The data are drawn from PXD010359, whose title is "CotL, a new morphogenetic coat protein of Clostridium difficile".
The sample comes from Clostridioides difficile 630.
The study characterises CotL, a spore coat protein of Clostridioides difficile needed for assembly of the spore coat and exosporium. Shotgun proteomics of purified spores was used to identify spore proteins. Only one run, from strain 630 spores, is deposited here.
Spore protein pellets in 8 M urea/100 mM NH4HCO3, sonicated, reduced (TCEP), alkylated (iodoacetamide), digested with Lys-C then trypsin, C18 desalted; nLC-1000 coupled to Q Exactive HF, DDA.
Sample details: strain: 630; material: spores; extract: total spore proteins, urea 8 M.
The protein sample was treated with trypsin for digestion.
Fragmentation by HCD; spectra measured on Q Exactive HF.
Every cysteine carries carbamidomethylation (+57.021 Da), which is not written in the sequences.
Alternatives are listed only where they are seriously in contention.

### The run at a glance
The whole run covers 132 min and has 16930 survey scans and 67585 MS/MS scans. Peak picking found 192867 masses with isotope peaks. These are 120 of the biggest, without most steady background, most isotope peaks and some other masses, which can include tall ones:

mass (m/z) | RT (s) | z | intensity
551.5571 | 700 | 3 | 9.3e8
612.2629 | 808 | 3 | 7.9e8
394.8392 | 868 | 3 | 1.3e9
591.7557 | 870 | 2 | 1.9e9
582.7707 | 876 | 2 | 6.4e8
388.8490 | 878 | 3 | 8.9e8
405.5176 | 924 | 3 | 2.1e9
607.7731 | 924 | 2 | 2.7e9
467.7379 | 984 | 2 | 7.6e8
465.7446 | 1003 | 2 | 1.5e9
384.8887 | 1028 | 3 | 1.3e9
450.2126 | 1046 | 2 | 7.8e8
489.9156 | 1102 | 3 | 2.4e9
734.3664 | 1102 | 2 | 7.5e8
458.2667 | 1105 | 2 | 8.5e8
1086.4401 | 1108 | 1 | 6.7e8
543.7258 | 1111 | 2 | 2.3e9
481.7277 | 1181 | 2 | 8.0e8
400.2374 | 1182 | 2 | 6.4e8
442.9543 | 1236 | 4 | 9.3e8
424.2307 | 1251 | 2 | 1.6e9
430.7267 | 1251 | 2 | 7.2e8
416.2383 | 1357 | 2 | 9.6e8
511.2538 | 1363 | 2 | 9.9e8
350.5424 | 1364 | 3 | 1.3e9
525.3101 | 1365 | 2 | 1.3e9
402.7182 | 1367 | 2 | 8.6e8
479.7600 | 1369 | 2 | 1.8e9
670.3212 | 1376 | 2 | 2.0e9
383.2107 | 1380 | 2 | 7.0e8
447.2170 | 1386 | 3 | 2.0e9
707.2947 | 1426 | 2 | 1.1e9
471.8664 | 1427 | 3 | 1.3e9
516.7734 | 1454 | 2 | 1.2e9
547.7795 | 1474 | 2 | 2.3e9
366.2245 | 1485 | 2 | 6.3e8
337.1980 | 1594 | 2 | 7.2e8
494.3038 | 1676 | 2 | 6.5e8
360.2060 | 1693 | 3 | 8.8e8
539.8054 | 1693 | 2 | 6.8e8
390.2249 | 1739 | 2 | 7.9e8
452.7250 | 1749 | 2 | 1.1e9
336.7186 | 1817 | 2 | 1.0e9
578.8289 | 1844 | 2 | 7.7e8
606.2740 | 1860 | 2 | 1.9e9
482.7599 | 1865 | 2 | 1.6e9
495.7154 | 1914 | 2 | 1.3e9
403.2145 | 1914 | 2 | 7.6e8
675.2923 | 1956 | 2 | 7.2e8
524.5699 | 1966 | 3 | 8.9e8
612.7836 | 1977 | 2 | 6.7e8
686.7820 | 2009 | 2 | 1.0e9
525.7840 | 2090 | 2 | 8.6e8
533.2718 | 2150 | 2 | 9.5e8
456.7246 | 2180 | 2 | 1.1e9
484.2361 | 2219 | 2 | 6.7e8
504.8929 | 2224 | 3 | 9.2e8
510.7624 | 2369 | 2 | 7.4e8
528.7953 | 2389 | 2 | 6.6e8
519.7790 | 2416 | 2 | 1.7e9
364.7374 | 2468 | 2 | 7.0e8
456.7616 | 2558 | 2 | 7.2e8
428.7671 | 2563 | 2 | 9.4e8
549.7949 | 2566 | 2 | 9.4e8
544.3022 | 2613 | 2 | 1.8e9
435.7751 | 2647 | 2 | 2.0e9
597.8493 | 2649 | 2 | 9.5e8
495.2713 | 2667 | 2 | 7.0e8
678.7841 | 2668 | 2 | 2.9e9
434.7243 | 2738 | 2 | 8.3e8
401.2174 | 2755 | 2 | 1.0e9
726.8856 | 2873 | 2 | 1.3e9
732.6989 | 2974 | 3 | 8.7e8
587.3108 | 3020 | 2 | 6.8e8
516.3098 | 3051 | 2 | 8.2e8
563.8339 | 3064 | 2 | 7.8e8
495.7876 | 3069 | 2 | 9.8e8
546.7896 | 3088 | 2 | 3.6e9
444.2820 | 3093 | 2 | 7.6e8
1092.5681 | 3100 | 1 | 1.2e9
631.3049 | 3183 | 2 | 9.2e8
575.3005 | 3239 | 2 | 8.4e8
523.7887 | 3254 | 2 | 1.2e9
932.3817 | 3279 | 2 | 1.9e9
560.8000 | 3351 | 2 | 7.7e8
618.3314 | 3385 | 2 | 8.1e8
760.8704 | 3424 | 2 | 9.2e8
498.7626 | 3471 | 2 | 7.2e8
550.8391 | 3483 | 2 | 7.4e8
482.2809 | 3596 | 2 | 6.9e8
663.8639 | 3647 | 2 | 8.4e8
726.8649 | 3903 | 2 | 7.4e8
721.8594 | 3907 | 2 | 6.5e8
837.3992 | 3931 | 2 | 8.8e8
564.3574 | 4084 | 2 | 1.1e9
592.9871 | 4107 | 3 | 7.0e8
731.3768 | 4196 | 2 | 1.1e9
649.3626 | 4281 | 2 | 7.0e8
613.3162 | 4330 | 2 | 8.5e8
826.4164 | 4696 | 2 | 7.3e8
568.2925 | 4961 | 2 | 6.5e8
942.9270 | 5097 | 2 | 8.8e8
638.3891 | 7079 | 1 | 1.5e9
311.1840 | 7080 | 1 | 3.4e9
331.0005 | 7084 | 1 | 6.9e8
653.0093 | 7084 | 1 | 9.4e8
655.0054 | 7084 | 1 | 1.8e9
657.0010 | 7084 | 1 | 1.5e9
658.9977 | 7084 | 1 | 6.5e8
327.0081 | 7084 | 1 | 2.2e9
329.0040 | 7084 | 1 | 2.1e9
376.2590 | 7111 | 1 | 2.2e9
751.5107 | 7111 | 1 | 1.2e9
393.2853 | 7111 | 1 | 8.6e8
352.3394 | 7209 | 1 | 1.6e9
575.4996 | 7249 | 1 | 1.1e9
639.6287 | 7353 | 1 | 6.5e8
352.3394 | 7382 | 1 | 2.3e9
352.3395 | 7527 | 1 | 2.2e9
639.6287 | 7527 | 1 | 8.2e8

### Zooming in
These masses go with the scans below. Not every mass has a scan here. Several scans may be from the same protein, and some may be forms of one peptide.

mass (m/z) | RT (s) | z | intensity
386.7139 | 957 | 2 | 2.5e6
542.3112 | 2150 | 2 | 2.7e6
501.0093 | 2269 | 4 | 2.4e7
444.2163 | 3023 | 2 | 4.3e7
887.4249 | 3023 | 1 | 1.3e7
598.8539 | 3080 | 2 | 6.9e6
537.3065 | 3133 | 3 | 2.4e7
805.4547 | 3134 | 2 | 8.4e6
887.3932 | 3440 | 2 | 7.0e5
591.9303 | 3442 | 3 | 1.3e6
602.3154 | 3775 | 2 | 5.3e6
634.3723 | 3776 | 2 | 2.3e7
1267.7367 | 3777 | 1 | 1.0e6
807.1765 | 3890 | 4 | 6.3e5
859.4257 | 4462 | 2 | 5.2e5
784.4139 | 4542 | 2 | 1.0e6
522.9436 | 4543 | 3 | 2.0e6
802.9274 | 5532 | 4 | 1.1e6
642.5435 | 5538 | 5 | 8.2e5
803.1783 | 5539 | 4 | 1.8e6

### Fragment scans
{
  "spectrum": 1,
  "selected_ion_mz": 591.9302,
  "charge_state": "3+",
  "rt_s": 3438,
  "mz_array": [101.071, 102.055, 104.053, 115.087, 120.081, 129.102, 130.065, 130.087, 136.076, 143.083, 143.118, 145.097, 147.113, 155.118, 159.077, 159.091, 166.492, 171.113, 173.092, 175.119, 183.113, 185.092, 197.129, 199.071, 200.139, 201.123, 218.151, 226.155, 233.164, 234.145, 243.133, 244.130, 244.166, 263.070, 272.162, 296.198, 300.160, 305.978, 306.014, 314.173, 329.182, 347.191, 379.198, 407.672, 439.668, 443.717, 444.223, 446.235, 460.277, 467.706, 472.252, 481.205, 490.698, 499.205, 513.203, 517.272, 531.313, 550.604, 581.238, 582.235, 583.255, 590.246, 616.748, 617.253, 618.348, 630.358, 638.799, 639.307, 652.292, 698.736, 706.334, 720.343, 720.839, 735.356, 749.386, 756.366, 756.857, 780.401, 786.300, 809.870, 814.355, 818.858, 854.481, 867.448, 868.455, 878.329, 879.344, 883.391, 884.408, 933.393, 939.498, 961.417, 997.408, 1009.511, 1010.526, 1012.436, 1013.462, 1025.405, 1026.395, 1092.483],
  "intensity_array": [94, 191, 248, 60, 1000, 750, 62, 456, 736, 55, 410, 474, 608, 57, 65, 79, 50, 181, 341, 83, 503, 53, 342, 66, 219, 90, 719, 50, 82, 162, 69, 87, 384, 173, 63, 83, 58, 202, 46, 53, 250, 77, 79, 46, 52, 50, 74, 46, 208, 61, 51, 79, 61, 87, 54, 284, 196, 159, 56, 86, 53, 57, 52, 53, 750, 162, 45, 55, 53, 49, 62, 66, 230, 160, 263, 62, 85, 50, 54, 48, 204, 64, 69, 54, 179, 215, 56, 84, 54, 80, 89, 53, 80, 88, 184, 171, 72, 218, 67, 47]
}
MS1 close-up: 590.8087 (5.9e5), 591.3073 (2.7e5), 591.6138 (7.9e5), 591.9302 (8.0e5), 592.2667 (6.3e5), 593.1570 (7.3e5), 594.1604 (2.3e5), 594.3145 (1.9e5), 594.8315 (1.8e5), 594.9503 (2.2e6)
Candidate: M[+15.9949]DTERDNFMSALEAK
Certainty: 0.99
Source protein: ATP-dependent Clp protease proteolytic subunit (clpP1, Q180F0)
Peak annotations:
- Imm-F, 120.081
- y6, 618.348
- y1-H2O, 129.102
- y2, 218.151
- y1, 147.113
- y1-NH3, 130.087
- y7, 749.386
- y3-H2O, 329.182
- Imm-M, 104.053
- y2-H2O, 200.139
- b8, 1025.405
- b7, 878.329
- y4, 460.277
- b14^2, 814.355
- y5, 531.313
- Imm-E, 102.055
- b2, 263.070
- y2-NH3, 201.123
- a8, 997.408
- y3, 347.191
- b2-CH4SO, 199.071
- internal SAL, 272.162
- y13^2, 756.366
- b8^2, 513.203
- internal ALE, 314.173
- b7^2, 439.668

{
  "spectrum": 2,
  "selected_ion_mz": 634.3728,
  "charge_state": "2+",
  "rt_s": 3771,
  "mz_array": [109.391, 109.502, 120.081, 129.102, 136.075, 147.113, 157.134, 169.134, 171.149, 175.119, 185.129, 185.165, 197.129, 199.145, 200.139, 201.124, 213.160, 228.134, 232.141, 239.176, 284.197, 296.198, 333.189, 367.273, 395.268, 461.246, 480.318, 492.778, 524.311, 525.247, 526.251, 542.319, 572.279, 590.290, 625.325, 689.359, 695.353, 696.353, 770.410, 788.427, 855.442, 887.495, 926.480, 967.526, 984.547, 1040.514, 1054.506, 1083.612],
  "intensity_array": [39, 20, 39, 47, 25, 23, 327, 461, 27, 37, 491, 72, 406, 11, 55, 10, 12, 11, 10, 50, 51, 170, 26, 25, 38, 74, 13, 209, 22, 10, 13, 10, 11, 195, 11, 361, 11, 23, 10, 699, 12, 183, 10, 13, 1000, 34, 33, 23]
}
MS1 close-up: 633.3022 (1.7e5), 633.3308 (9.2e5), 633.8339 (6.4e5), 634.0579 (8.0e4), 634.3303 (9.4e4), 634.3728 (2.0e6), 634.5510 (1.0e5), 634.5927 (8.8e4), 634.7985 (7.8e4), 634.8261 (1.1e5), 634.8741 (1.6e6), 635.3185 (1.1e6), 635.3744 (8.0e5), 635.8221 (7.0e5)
Candidate: ALVPVVVEQTGR
Certainty: 0.99
Source protein: ATP-dependent Clp protease proteolytic subunit (clpP1, Q180F0)
Peak annotations:
- y9, 984.547
- y7, 788.427
- b2, 185.129
- internal VP-CO, 169.134
- internal VP, 197.129
- y6, 689.359
- a2, 157.134
- y9^2, 492.778
- y5, 590.290
- y8, 887.495
- internal VPV, 296.198
- y4, 461.246
- internal LV-CO, 185.165
- b3, 284.197
- internal VPVV, 395.268
- y1, 175.119
- internal VV-CO, 171.149
- y3, 333.189
- y10, 1083.612
- internal PVVVE, 524.311
- y9-NH3, 967.526
- b5, 480.318
- internal LV, 213.160
- y5-H2O, 572.279
- internal VV, 199.145
- y2, 232.141
- y7-H2O, 770.410

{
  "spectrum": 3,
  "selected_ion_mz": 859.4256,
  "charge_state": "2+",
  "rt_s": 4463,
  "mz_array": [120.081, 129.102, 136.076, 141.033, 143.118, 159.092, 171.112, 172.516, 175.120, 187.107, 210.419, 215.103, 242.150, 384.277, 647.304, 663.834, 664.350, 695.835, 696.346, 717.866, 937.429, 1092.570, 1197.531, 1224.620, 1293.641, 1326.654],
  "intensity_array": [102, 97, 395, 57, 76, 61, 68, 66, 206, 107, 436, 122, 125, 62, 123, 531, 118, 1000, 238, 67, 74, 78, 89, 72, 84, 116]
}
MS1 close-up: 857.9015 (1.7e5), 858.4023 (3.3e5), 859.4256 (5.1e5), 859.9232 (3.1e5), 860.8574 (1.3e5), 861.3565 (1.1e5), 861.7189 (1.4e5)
Candidate: no reliable match

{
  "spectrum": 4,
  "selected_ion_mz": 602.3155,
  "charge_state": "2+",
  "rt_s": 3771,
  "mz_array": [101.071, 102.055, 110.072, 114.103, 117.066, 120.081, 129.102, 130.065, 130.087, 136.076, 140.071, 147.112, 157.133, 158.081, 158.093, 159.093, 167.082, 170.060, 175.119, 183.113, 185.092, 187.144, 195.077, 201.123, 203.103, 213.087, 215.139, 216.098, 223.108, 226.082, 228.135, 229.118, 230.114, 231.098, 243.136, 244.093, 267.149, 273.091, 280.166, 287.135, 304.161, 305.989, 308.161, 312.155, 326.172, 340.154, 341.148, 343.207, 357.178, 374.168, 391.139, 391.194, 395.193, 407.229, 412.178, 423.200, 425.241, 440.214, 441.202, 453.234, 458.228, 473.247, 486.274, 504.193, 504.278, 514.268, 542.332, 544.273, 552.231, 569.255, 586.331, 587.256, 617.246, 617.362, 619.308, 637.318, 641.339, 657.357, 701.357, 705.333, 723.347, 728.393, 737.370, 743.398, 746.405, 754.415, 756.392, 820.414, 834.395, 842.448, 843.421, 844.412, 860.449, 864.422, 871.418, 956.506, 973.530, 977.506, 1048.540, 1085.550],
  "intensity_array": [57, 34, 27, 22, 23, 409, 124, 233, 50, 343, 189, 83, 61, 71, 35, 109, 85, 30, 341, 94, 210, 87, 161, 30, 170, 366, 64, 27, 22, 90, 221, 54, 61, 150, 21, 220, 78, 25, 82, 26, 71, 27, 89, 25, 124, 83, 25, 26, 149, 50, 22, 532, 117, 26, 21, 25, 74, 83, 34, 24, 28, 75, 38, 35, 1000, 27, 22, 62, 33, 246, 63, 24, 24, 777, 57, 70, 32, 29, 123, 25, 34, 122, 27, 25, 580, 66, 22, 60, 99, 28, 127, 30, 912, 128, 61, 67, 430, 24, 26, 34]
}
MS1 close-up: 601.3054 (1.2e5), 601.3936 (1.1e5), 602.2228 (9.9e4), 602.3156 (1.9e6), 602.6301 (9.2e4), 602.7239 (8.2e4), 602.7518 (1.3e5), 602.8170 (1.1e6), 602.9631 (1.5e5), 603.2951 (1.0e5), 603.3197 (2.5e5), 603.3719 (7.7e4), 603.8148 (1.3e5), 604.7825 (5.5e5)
Candidate: ETLNEILSER
Certainty: 0.99
Source protein: ATP-dependent Clp protease proteolytic subunit (clpP1, Q180F0)
Peak annotations:
- y4, 504.278
- y7, 860.449
- y5, 617.362
- y6, 746.405
- y3, 391.194
- y8, 973.530
- b2-H2O, 213.087
- y1, 175.119
- b5-H2O, 569.255
- internal LN, 228.135
- internal NE, 244.093
- a2, 203.103
- b2, 231.098
- internal LNE, 357.178
- y7-NH3, 843.421
- b3-H2O, 326.172
- y6-H2O, 728.393
- internal LS-H2O, 183.113
- internal NE-H2O, 226.082
- internal TL-CO, 187.144
- b4-H2O, 440.214
- y2, 304.161
- y8-NH3, 956.506
- internal TL, 215.139
- y3-NH3, 374.168
- y1-NH3, 158.093
- b4-NH3, 441.202
- a1, 102.055
- internal LS, 201.123
- b4, 458.228
- internal NE-CO, 216.098
- y2-NH3, 287.135
- internal EI, 243.136

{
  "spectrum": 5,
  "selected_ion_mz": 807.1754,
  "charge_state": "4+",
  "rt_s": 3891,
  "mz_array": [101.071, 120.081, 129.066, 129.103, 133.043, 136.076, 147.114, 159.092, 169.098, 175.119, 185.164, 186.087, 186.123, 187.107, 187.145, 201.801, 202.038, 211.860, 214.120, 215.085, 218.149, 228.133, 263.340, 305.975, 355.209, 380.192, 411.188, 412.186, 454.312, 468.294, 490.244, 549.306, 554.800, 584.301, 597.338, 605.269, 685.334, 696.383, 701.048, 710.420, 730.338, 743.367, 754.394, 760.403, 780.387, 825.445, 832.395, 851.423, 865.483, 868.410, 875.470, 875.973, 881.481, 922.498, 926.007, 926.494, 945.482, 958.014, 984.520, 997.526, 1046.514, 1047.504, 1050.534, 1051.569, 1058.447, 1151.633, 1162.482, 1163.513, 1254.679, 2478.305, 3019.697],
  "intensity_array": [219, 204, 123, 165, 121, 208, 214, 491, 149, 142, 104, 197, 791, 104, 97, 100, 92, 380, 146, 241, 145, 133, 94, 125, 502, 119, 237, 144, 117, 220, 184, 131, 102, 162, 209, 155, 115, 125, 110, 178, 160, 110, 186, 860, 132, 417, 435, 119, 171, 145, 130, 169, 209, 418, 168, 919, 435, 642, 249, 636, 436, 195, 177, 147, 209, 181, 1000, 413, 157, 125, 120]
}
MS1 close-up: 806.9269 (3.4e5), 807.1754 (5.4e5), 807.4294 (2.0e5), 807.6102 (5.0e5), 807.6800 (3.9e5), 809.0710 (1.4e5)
Candidate: RLALPNSEIM[+15.9949]IHQPLGGAQGQATDIEIHAK isolated at M+1
Certainty: 0.95
Source protein: ATP-dependent Clp protease proteolytic subunit (clpP1, Q180F0)
Peak annotations:
- y8, 926.494
- b13^2, 760.403
- b18^2, 958.014
- y9, 997.526
- y3, 355.209
- b17^2, 922.498
- y7, 825.445
- y4, 468.294
- Imm-Q, 101.071
- y1, 147.114
- y5, 597.338
- b8, 881.481
- internal GGA, 186.087
- y6, 710.420
- b20^2, 1050.534
- b15^2, 865.483
- y1-H2O, 129.103
- b11, 1254.679
- y2, 218.149
- internal LGG, 228.133
- b12^2, 696.383
- internal EIH, 380.192
- b4, 454.312

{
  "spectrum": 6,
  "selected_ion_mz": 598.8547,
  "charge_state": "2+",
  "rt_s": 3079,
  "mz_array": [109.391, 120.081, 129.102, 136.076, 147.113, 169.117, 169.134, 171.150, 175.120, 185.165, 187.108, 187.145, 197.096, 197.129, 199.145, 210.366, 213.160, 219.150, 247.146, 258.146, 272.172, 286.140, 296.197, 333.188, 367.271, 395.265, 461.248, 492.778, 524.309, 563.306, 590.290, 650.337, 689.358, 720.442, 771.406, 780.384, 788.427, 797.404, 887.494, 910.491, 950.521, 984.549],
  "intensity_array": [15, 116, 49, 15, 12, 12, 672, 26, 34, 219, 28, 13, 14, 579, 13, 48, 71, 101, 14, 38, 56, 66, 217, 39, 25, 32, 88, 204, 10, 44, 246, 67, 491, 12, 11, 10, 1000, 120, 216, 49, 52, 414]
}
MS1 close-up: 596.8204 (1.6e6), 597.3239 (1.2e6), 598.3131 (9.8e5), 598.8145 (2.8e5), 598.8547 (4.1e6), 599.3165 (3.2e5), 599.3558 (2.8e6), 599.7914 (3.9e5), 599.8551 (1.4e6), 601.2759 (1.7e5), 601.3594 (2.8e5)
Compared with scan 2, the neutral mass is about 71.04 Da lighter. The peaks in common include scan 2's y3, y4, y5, y6, y7, y8, y9 and y9^2. Moved by the same mass: that scan's b3 to 213.160 (b2 here).
Candidate: LVPVVVEQTGR
Certainty: 0.99
Source protein: ATP-dependent Clp protease proteolytic subunit (clpP1, Q180F0)
Peak annotations:
- y7, 788.427
- internal VP-CO, 169.134
- internal VP, 197.129
- y6, 689.358
- y9, 984.549
- y5, 590.290
- a2, 185.165
- internal VPV, 296.197
- y8, 887.494
- y9^2, 492.778
- y4, 461.248
- b2, 213.160
- y3, 333.188
- y1, 175.120
- internal VPVV, 395.265
- internal VV-CO, 171.150
- internal VV, 199.145
- y7-NH3, 771.406
- internal PVVVE, 524.309

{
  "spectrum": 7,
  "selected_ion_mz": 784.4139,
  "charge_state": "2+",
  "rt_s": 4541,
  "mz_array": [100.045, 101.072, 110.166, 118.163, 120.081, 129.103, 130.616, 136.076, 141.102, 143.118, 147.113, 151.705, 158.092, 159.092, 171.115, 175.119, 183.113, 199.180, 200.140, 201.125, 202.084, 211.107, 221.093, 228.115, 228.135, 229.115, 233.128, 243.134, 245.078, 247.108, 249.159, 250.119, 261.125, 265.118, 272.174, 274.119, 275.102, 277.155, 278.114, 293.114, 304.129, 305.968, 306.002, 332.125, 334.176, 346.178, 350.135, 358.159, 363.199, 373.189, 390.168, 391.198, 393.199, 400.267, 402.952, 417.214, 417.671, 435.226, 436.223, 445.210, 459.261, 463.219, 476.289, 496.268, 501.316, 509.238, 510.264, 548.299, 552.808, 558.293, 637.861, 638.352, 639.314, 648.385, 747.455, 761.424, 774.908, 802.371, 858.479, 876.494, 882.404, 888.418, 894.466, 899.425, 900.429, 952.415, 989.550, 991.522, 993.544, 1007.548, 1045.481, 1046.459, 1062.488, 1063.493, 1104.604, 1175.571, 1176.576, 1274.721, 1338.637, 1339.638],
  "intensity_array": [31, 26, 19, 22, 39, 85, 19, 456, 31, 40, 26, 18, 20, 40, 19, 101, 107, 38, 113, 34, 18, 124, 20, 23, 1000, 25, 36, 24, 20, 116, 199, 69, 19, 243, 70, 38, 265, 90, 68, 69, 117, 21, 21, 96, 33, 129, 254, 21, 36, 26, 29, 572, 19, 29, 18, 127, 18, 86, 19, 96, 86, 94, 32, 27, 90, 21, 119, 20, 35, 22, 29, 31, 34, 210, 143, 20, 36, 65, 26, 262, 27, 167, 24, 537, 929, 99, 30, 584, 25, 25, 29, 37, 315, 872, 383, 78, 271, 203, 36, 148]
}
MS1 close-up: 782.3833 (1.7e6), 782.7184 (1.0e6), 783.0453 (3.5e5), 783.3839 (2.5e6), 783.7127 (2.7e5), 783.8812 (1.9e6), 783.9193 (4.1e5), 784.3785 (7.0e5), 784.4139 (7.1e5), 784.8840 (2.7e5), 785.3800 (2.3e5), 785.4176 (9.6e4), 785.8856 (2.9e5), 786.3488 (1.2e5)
Candidate: EYGLIDEVFTKRP isolated at M+1
Certainty: 0.99
Source protein: ATP-dependent Clp protease proteolytic subunit (clpP1, Q180F0)
Peak annotations:
- y8, 991.522
- Imm-Y, 136.076
- y9, 1104.604
- b2-H2O, 275.102
- y7, 876.494
- b3, 350.135
- a2, 265.118
- y5, 648.385
- y11, 1274.721
- y6, 747.455
- b4-H2O, 445.210
- b3-H2O, 332.125
- b4, 463.219
- y4, 501.316
- a4, 435.226
- y2, 272.174
- b2, 293.114
- b7-H2O, 802.371
- Imm-F, 120.081
- precursor-H2O^2, 774.908
- y9^2, 552.808
- internal YGL, 334.176
- internal VFTK, 476.289
- y11^2, 637.861
- y3, 400.267
- y8^2, 496.268
- y7-H2O, 858.479
- b5-H2O, 558.293
- internal IDE, 358.159

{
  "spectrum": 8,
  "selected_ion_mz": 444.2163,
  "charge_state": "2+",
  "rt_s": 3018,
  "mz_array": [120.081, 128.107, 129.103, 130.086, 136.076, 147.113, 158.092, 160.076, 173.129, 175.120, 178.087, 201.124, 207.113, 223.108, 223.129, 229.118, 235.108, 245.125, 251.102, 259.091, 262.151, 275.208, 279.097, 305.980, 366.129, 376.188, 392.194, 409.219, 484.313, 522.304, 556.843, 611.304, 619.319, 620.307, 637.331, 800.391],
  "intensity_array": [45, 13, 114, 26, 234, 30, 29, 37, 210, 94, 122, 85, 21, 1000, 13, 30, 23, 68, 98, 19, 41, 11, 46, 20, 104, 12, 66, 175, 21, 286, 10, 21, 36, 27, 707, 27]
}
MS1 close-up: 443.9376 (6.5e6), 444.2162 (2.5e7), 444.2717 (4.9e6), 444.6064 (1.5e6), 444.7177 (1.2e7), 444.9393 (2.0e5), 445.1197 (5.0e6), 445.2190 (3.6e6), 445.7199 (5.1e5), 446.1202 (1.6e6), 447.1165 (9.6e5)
Candidate: SYDIFSR
Certainty: 0.99
Source protein: ATP-dependent Clp protease proteolytic subunit (clpP1, Q180F0)
Peak annotations:
- a2, 223.108
- y5, 637.331
- y4, 522.304
- Imm-Y, 136.076
- y3, 409.219
- b3, 366.129
- b2, 251.102
- y1, 175.120
- internal DI-CO, 201.124
- y2-NH3, 245.125
- y3-NH3, 392.194
- internal YD, 279.097
- Imm-F, 120.081
- y2, 262.151
- y5-H2O, 619.319
- internal DI, 229.118
- y1-NH3, 158.092
- y6, 800.391
- y5-NH3, 620.307
- internal FS, 235.108
- internal FS-CO, 207.113
- internal DIF, 376.188

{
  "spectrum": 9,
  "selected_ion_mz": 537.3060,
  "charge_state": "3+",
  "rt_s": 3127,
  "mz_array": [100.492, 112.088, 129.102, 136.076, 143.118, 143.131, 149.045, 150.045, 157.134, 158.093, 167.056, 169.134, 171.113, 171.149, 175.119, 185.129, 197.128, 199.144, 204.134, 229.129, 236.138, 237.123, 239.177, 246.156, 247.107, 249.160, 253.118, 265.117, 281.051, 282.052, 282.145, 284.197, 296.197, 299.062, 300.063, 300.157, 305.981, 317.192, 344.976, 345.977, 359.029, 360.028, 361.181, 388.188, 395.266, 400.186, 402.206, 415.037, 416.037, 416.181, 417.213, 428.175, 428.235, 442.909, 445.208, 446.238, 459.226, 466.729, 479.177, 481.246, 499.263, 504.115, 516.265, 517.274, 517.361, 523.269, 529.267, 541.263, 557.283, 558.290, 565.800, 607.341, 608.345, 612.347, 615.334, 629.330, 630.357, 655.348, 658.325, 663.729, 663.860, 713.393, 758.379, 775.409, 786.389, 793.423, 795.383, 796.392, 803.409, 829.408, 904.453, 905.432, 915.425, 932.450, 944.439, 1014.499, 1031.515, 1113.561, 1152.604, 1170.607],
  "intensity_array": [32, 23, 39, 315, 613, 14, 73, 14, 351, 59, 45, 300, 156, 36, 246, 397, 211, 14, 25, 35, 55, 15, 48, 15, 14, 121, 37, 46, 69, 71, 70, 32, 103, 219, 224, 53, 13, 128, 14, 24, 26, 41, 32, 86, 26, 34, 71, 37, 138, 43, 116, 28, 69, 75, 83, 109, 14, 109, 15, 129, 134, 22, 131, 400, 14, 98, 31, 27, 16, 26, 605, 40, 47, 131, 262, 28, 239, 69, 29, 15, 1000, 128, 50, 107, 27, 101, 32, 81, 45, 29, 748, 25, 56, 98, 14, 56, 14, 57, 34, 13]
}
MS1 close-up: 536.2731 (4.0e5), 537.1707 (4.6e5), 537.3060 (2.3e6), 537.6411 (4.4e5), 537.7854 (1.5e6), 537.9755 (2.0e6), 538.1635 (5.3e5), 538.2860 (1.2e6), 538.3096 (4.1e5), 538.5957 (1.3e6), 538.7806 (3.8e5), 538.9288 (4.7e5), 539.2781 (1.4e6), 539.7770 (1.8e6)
Compared with scan 2, this peptide measures about 342.17 Da heavier. Shared peaks include that scan's b2, b3 and y1. Moved by the same mass, divided by the ion's charge: that scan's y4 to 803.409 (y7 here), y5 to 932.450 (y8 here), y6 to 1031.515 (y9 here), y9^2 to 663.860 (y12^2 here).
Candidate: ALVPVVVEQTGRGER
Certainty: 0.99
Source protein: ATP-dependent Clp protease proteolytic subunit (clpP1, Q180F0)
Peak annotations:
- y12^2, 663.860
- y10^2, 565.800
- b2, 185.129
- a2, 157.134
- internal VP-CO, 169.134
- y11^2, 615.334
- y1, 175.119
- internal VP, 197.128
- y9^2, 516.265
- y13^2, 713.393
- y8^2, 466.729
- internal VPV, 296.197
- y8, 932.450
- y12^3, 442.909
- y7^2, 402.206
- y12-NH3^2, 655.348
- y1-NH3, 158.093
- y10-NH3, 1113.561
- y9-NH3, 1014.499
- y8-NH3, 915.425
- y7, 803.409
- internal VV-CO, 171.149
- b3, 284.197
- y3, 361.181
- y6-NH3, 658.325
- y7-NH3, 786.389
- internal VPVV, 395.266
- Imm-R-NH3, 112.088
- y5-NH3, 557.283
- internal VV, 199.144
- y9, 1031.515

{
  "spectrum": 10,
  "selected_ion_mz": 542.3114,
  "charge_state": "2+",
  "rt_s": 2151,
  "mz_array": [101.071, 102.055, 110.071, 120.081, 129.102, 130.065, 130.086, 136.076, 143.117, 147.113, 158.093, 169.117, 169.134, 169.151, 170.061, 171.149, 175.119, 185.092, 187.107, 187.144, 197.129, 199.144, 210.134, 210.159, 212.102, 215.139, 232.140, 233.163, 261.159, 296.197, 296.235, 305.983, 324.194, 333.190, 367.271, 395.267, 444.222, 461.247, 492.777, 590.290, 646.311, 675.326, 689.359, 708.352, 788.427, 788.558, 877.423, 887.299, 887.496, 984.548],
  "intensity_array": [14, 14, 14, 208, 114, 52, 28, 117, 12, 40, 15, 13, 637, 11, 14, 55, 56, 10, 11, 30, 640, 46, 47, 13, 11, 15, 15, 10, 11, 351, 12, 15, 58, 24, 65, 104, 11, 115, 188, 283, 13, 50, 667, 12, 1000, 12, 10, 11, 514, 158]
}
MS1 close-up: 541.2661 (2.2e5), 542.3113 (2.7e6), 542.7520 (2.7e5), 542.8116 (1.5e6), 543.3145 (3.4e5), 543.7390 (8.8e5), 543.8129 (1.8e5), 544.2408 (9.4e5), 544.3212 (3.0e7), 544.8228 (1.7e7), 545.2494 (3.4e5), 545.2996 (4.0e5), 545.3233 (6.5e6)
Relative to scan 6, the neutral mass is about 113.09 Da lighter. The peaks in common include scan 6's y3, y4, y5, y6, y7, y8, y9 and y9^2.
Candidate: VPVVVEQTGR
Certainty: 0.99
Source protein: ATP-dependent Clp protease proteolytic subunit (clpP1, Q180F0)
Peak annotations:
- y7, 788.427
- y6, 689.359
- b2, 197.129
- a2, 169.134
- y8, 887.496
- b3, 296.197
- y5, 590.290
- y9^2, 492.777
- y9, 984.548
- y4, 461.247
- b4, 395.267
- a4, 367.271
- y1, 175.119
- internal VV-CO, 171.149
- internal VV, 199.144
- y3, 333.190
- y1-NH3, 158.093
- y2, 232.140
- Imm-Q, 101.071
- Imm-E, 102.055
- y4-NH3, 444.222

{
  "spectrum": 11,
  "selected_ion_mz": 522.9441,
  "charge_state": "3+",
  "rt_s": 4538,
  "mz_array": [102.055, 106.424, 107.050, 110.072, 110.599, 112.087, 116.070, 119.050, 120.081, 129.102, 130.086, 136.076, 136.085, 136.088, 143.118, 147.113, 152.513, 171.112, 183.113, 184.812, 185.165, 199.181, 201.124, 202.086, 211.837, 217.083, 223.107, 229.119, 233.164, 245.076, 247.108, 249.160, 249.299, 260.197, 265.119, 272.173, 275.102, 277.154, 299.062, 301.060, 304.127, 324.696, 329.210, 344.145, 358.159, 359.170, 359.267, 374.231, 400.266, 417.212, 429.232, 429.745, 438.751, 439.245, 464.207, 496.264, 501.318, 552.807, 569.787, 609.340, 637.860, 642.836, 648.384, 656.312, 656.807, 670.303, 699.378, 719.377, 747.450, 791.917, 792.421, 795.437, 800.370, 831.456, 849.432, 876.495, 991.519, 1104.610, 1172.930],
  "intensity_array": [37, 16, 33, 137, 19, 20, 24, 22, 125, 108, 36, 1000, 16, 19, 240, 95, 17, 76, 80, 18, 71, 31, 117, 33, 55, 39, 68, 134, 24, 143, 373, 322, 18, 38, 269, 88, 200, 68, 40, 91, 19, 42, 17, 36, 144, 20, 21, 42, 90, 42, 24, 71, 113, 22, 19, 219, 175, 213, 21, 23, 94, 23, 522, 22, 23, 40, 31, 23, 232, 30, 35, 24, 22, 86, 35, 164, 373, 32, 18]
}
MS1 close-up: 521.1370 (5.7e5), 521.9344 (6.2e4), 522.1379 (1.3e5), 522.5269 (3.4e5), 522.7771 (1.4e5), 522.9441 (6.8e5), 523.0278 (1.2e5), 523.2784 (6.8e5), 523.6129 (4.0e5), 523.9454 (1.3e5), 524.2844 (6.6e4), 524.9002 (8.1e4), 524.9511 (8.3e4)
Candidate: EYGLIDEVFTKRP
Certainty: 0.99
Source protein: ATP-dependent Clp protease proteolytic subunit (clpP1, Q180F0)
Peak annotations:
- Imm-Y, 136.076
- y5, 648.384
- y8, 991.519
- a2, 265.119
- internal GL-CO, 143.118
- y6, 747.450
- y8^2, 496.264
- y9^2, 552.807
- b2-H2O, 275.102
- y4, 501.318
- y7, 876.495
- internal IDE, 358.159
- internal DE, 245.076
- internal ID, 229.119
- Imm-F, 120.081
- internal ID-CO, 201.124
- y7^2, 438.751
- y11^2, 637.860
- y3, 400.266
- y2, 272.173
- internal GL, 171.112
- y7-H2O^2, 429.745
- y6^2, 374.231
- y5^2, 324.696
- internal DE-CO, 217.083
- a1, 102.055
- internal DEV, 344.145
- y9, 1104.610
- y1, 116.070
- Imm-R-NH3, 112.087

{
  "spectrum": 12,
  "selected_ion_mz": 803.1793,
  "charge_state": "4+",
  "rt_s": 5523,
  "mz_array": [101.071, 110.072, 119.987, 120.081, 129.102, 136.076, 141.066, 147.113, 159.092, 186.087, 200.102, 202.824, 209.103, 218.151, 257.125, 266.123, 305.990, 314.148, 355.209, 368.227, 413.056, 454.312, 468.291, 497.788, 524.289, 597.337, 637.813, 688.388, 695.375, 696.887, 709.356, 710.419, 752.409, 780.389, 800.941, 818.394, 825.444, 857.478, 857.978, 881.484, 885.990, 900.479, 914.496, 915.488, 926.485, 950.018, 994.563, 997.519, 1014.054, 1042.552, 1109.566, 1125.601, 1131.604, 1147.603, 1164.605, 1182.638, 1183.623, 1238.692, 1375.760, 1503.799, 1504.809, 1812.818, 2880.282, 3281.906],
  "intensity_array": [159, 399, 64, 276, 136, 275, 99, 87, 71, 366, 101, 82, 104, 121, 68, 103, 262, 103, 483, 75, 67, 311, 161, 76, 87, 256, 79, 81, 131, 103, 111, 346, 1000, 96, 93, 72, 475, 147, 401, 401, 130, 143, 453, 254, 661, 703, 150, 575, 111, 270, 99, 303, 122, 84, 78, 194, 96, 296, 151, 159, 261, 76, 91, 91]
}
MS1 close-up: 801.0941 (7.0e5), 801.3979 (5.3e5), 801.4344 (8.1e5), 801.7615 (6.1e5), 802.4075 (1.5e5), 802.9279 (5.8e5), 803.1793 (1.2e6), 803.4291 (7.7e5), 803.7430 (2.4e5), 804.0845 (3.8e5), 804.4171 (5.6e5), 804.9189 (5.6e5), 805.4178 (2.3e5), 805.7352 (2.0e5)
Candidate: RLALPNSEIMIHQPLGGAQGQATDIEIHAK isolated at M+1
Certainty: 0.95
Source protein: ATP-dependent Clp protease proteolytic subunit (clpP1, Q180F0)
Peak annotations:
- b13^2, 752.409
- b18^2, 950.018
- y8, 926.485
- y9, 997.519
- y3, 355.209
- y7, 825.444
- b17^2, 914.496
- b8, 881.484
- b15^2 iso1, 857.978
- Imm-H, 110.072
- internal QG, 186.087
- y6, 710.419
- b4, 454.312
- b10, 1125.601
- b11, 1238.692
- b20^2, 1042.552
- b13 iso1, 1504.809
- y5, 597.337
- y4, 468.291
- b13, 1503.799
- Imm-Q, 101.071
- b12, 1375.760
- b9, 994.563
- b15^2, 857.478
- y1-H2O, 129.102
- b20^3, 695.375
- b16^2, 885.990
- y2, 218.151
- b19^2, 1014.054
- internal HA, 209.103
- internal QGQ, 314.148
- internal HQ, 266.123
- internal AQ, 200.102
- b23-H2O^2, 1183.623
- b14^2, 800.941
- y1, 147.113
- b12^2, 688.388
- y22^2, 1164.605
- b9^2, 497.788
- internal GAQ, 257.125

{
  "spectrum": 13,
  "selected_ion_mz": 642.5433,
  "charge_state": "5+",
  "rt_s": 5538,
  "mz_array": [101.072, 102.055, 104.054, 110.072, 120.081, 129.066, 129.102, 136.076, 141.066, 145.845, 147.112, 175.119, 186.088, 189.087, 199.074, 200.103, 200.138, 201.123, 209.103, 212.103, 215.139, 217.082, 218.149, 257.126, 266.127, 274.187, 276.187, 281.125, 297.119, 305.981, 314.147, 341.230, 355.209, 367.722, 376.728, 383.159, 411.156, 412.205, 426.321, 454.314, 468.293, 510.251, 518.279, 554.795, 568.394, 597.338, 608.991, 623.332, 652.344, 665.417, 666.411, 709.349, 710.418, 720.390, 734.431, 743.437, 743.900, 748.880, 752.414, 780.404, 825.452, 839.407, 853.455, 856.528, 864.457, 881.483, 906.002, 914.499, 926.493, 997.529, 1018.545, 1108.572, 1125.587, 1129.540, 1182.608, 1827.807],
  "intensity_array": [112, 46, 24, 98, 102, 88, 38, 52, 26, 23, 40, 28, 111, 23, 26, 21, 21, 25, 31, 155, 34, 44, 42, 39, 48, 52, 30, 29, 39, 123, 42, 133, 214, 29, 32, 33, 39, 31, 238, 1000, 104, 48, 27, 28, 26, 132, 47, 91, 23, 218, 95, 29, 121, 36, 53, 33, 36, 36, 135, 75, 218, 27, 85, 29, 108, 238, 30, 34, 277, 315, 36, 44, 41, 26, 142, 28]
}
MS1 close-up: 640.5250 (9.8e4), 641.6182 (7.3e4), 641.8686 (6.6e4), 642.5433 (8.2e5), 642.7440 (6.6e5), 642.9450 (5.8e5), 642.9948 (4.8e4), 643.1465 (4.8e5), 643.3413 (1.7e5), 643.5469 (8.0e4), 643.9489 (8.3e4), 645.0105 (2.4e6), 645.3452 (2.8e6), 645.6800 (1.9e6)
Candidate: RLALPNSEIMIHQPLGGAQGQATDIEIHAK
Certainty: 0.99
Source protein: ATP-dependent Clp protease proteolytic subunit (clpP1, Q180F0)
Peak annotations:
- b4, 454.314
- y9, 997.529
- y8, 926.493
- b8, 881.483
- a4, 426.321
- y7, 825.452
- b6, 665.417
- y3, 355.209
- internal PN, 212.103
- y11, 1182.608
- b13^2, 752.414
- b3, 341.230
- y5, 597.338
- y6, 710.418
- Imm-Q, 101.072
- internal QG, 186.088
- b8-NH3, 864.457
- y4, 468.293
- Imm-H, 110.072
- internal GA, 129.066
- y17^2, 853.455
- b7-H2O, 734.431
- internal HQ, 266.127
- internal MIHQ, 510.251
- Imm-E, 102.055
- internal SE, 217.082
- b10-NH3, 1108.572
- internal QGQ, 314.147
- y2, 218.149
- b10, 1125.587
- y1, 147.112
- internal GAQ, 257.126
- y1-H2O, 129.102
- b13-NH3^2, 743.900
- b17^2, 914.499
- b7^2, 376.728
- internal HA, 209.103
- b17-NH3^2, 906.002
- b5^2, 276.187
- b7-H2O^2, 367.722
- b10-NH3^2, 554.795
- internal SE-H2O, 199.074
- y2-NH3, 201.123
- Imm-M, 104.054
- internal SE-CO, 189.087
- internal AQ, 200.103
- y2-H2O, 200.138

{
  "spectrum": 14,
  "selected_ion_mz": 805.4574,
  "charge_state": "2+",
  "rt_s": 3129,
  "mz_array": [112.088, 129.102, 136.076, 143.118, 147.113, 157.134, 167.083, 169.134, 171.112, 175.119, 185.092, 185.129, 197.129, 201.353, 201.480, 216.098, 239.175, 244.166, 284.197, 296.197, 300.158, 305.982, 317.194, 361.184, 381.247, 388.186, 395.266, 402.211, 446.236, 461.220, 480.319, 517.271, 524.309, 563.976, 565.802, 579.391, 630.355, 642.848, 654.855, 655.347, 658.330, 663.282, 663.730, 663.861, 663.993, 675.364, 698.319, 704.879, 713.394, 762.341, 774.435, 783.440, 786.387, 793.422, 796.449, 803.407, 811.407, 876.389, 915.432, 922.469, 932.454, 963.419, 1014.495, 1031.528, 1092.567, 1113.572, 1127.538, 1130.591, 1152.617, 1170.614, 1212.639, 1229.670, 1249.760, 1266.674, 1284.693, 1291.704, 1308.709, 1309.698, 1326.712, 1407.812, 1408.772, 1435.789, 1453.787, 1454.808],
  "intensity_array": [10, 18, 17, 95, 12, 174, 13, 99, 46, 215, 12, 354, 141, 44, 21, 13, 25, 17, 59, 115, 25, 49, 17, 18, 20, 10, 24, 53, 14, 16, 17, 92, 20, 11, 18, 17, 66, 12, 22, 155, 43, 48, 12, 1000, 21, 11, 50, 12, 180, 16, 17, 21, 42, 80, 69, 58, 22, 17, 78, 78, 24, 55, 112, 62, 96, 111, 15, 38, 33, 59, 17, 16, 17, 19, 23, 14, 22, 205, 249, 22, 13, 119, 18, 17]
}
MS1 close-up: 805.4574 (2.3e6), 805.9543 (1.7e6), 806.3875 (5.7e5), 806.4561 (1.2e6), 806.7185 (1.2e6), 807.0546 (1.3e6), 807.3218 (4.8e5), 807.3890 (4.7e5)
The same neutral mass as scan 9, at another charge and at about the same time. Shared peaks include that scan's y3, y7, y7^2, y8, y9, y10^2, y12^2 and y13^2.
Candidate: ALVPVVVEQTGRGER
Certainty: 0.99
Source protein: ATP-dependent Clp protease proteolytic subunit (clpP1, Q180F0)
Peak annotations:
- y12^2, 663.861
- b2, 185.129
- y12, 1326.712
- y1, 175.119
- y12-NH3, 1309.698
- y13^2, 713.394
- a2, 157.134
- y12-NH3^2, 655.347
- internal VP, 197.129
- b14, 1435.789
- internal VPV, 296.197
- y9-NH3, 1014.495
- y10-NH3, 1113.572
- internal VP-CO, 169.134
- y8-NH3, 915.432
- precursor-H2O^2, 796.449
- y9, 1031.528
- b3, 284.197
- y7, 803.407
- y7^2, 402.211
- y6-NH3, 658.330
- y7-NH3, 786.387
- y10, 1130.591
- internal VPVV, 395.266
- y8, 932.454
- y12-H2O, 1308.709
- y12-H2O^2, 654.855
- b4, 381.247
- internal PVVVE, 524.309
- y10^2, 565.802
- y3, 361.184
- y11-NH3, 1212.639
- b6, 579.391
- b5, 480.319
- y11, 1229.670
- y13-NH3, 1408.772
- y13-NH3^2, 704.879
- Imm-R-NH3, 112.088

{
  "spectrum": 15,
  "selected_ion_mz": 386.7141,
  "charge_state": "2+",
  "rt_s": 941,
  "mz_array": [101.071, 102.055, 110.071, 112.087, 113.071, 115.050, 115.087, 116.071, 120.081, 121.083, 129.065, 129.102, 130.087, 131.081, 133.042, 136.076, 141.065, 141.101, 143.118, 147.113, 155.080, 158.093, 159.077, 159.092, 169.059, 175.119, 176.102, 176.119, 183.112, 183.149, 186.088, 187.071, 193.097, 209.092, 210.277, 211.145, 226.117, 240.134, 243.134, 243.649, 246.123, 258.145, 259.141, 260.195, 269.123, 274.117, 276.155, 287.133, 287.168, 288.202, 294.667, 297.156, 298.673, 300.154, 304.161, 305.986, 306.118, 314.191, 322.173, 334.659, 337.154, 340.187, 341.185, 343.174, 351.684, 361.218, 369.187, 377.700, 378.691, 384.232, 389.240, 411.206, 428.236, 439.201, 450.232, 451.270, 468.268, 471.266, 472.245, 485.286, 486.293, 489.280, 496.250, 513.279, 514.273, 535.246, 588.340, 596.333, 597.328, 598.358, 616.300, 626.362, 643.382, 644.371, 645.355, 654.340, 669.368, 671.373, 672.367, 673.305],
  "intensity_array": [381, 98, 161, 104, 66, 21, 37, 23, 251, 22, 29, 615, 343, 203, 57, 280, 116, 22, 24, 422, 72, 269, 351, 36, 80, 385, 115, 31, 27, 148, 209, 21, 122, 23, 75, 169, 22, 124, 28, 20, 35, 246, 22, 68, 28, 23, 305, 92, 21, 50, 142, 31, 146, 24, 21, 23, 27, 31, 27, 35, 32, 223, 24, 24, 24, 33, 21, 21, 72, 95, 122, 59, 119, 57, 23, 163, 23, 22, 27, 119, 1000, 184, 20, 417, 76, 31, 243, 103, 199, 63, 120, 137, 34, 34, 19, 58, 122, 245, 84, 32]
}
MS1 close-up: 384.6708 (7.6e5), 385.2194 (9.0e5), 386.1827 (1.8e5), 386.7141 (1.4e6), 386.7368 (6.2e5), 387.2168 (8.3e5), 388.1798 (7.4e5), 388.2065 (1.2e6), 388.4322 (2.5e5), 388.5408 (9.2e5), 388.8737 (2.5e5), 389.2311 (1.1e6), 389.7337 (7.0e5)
Candidate: TGQPLEK
Certainty: 0.99
Source protein: ATP-dependent Clp protease proteolytic subunit (clpP1, Q180F0)
Peak annotations:
- y4, 486.293
- y1-H2O, 129.102
- y1, 147.113
- Imm-Q, 101.071
- b2, 159.077
- y1-NH3, 130.087
- y2, 276.155
- y2-H2O, 258.145
- y6, 671.373
- internal PLE, 340.187
- a2, 131.081
- y5-NH3, 597.328
- y5-H2O^2, 298.673
- y3, 389.240
- b2-H2O, 141.065
- Imm-E, 102.055
- b3, 287.133
- y6-NH3, 654.340
- b3-H2O, 269.123
- a3, 259.141
- y4^2, 243.649

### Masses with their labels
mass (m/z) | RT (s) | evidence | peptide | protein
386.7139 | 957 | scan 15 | TGQPLEK | clpP1
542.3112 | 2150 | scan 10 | VPVVVEQTGR | clpP1
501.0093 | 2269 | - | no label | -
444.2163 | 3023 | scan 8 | SYDIFSR | clpP1
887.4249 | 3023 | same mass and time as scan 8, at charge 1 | SYDIFSR | clpP1
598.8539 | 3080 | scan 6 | LVPVVVEQTGR | clpP1
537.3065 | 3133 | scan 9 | ALVPVVVEQTGRGER | clpP1
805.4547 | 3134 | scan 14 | ALVPVVVEQTGRGER | clpP1
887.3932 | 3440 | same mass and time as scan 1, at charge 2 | M[+15.9949]DTERDNFMSALEAK | clpP1
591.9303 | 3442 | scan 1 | M[+15.9949]DTERDNFMSALEAK | clpP1
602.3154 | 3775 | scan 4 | ETLNEILSER | clpP1
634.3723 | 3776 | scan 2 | ALVPVVVEQTGR | clpP1
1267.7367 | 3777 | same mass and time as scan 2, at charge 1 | ALVPVVVEQTGR | clpP1
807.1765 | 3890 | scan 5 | RLALPNSEIM[+15.9949]IHQPLGGAQGQATDIEIHAK isolated at M+1 | clpP1
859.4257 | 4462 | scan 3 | no label | -
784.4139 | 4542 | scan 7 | EYGLIDEVFTKRP isolated at M+1 | clpP1
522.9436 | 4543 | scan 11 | EYGLIDEVFTKRP | clpP1
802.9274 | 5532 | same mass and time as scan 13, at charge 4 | RLALPNSEIMIHQPLGGAQGQATDIEIHAK | clpP1
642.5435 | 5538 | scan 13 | RLALPNSEIMIHQPLGGAQGQATDIEIHAK | clpP1
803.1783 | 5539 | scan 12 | RLALPNSEIMIHQPLGGAQGQATDIEIHAK isolated at M+1 | clpP1

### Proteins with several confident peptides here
- Scans 1, 2, 4, 5, 6, 7, 8, 9, 10, 11, 12, 13, 14 and 15: 10 peptides of ATP-dependent Clp protease proteolytic subunit (clpP1, Q180F0). These scans cover residues 2-23, 112-141, 148-164 and 167-194 of its 194 residues.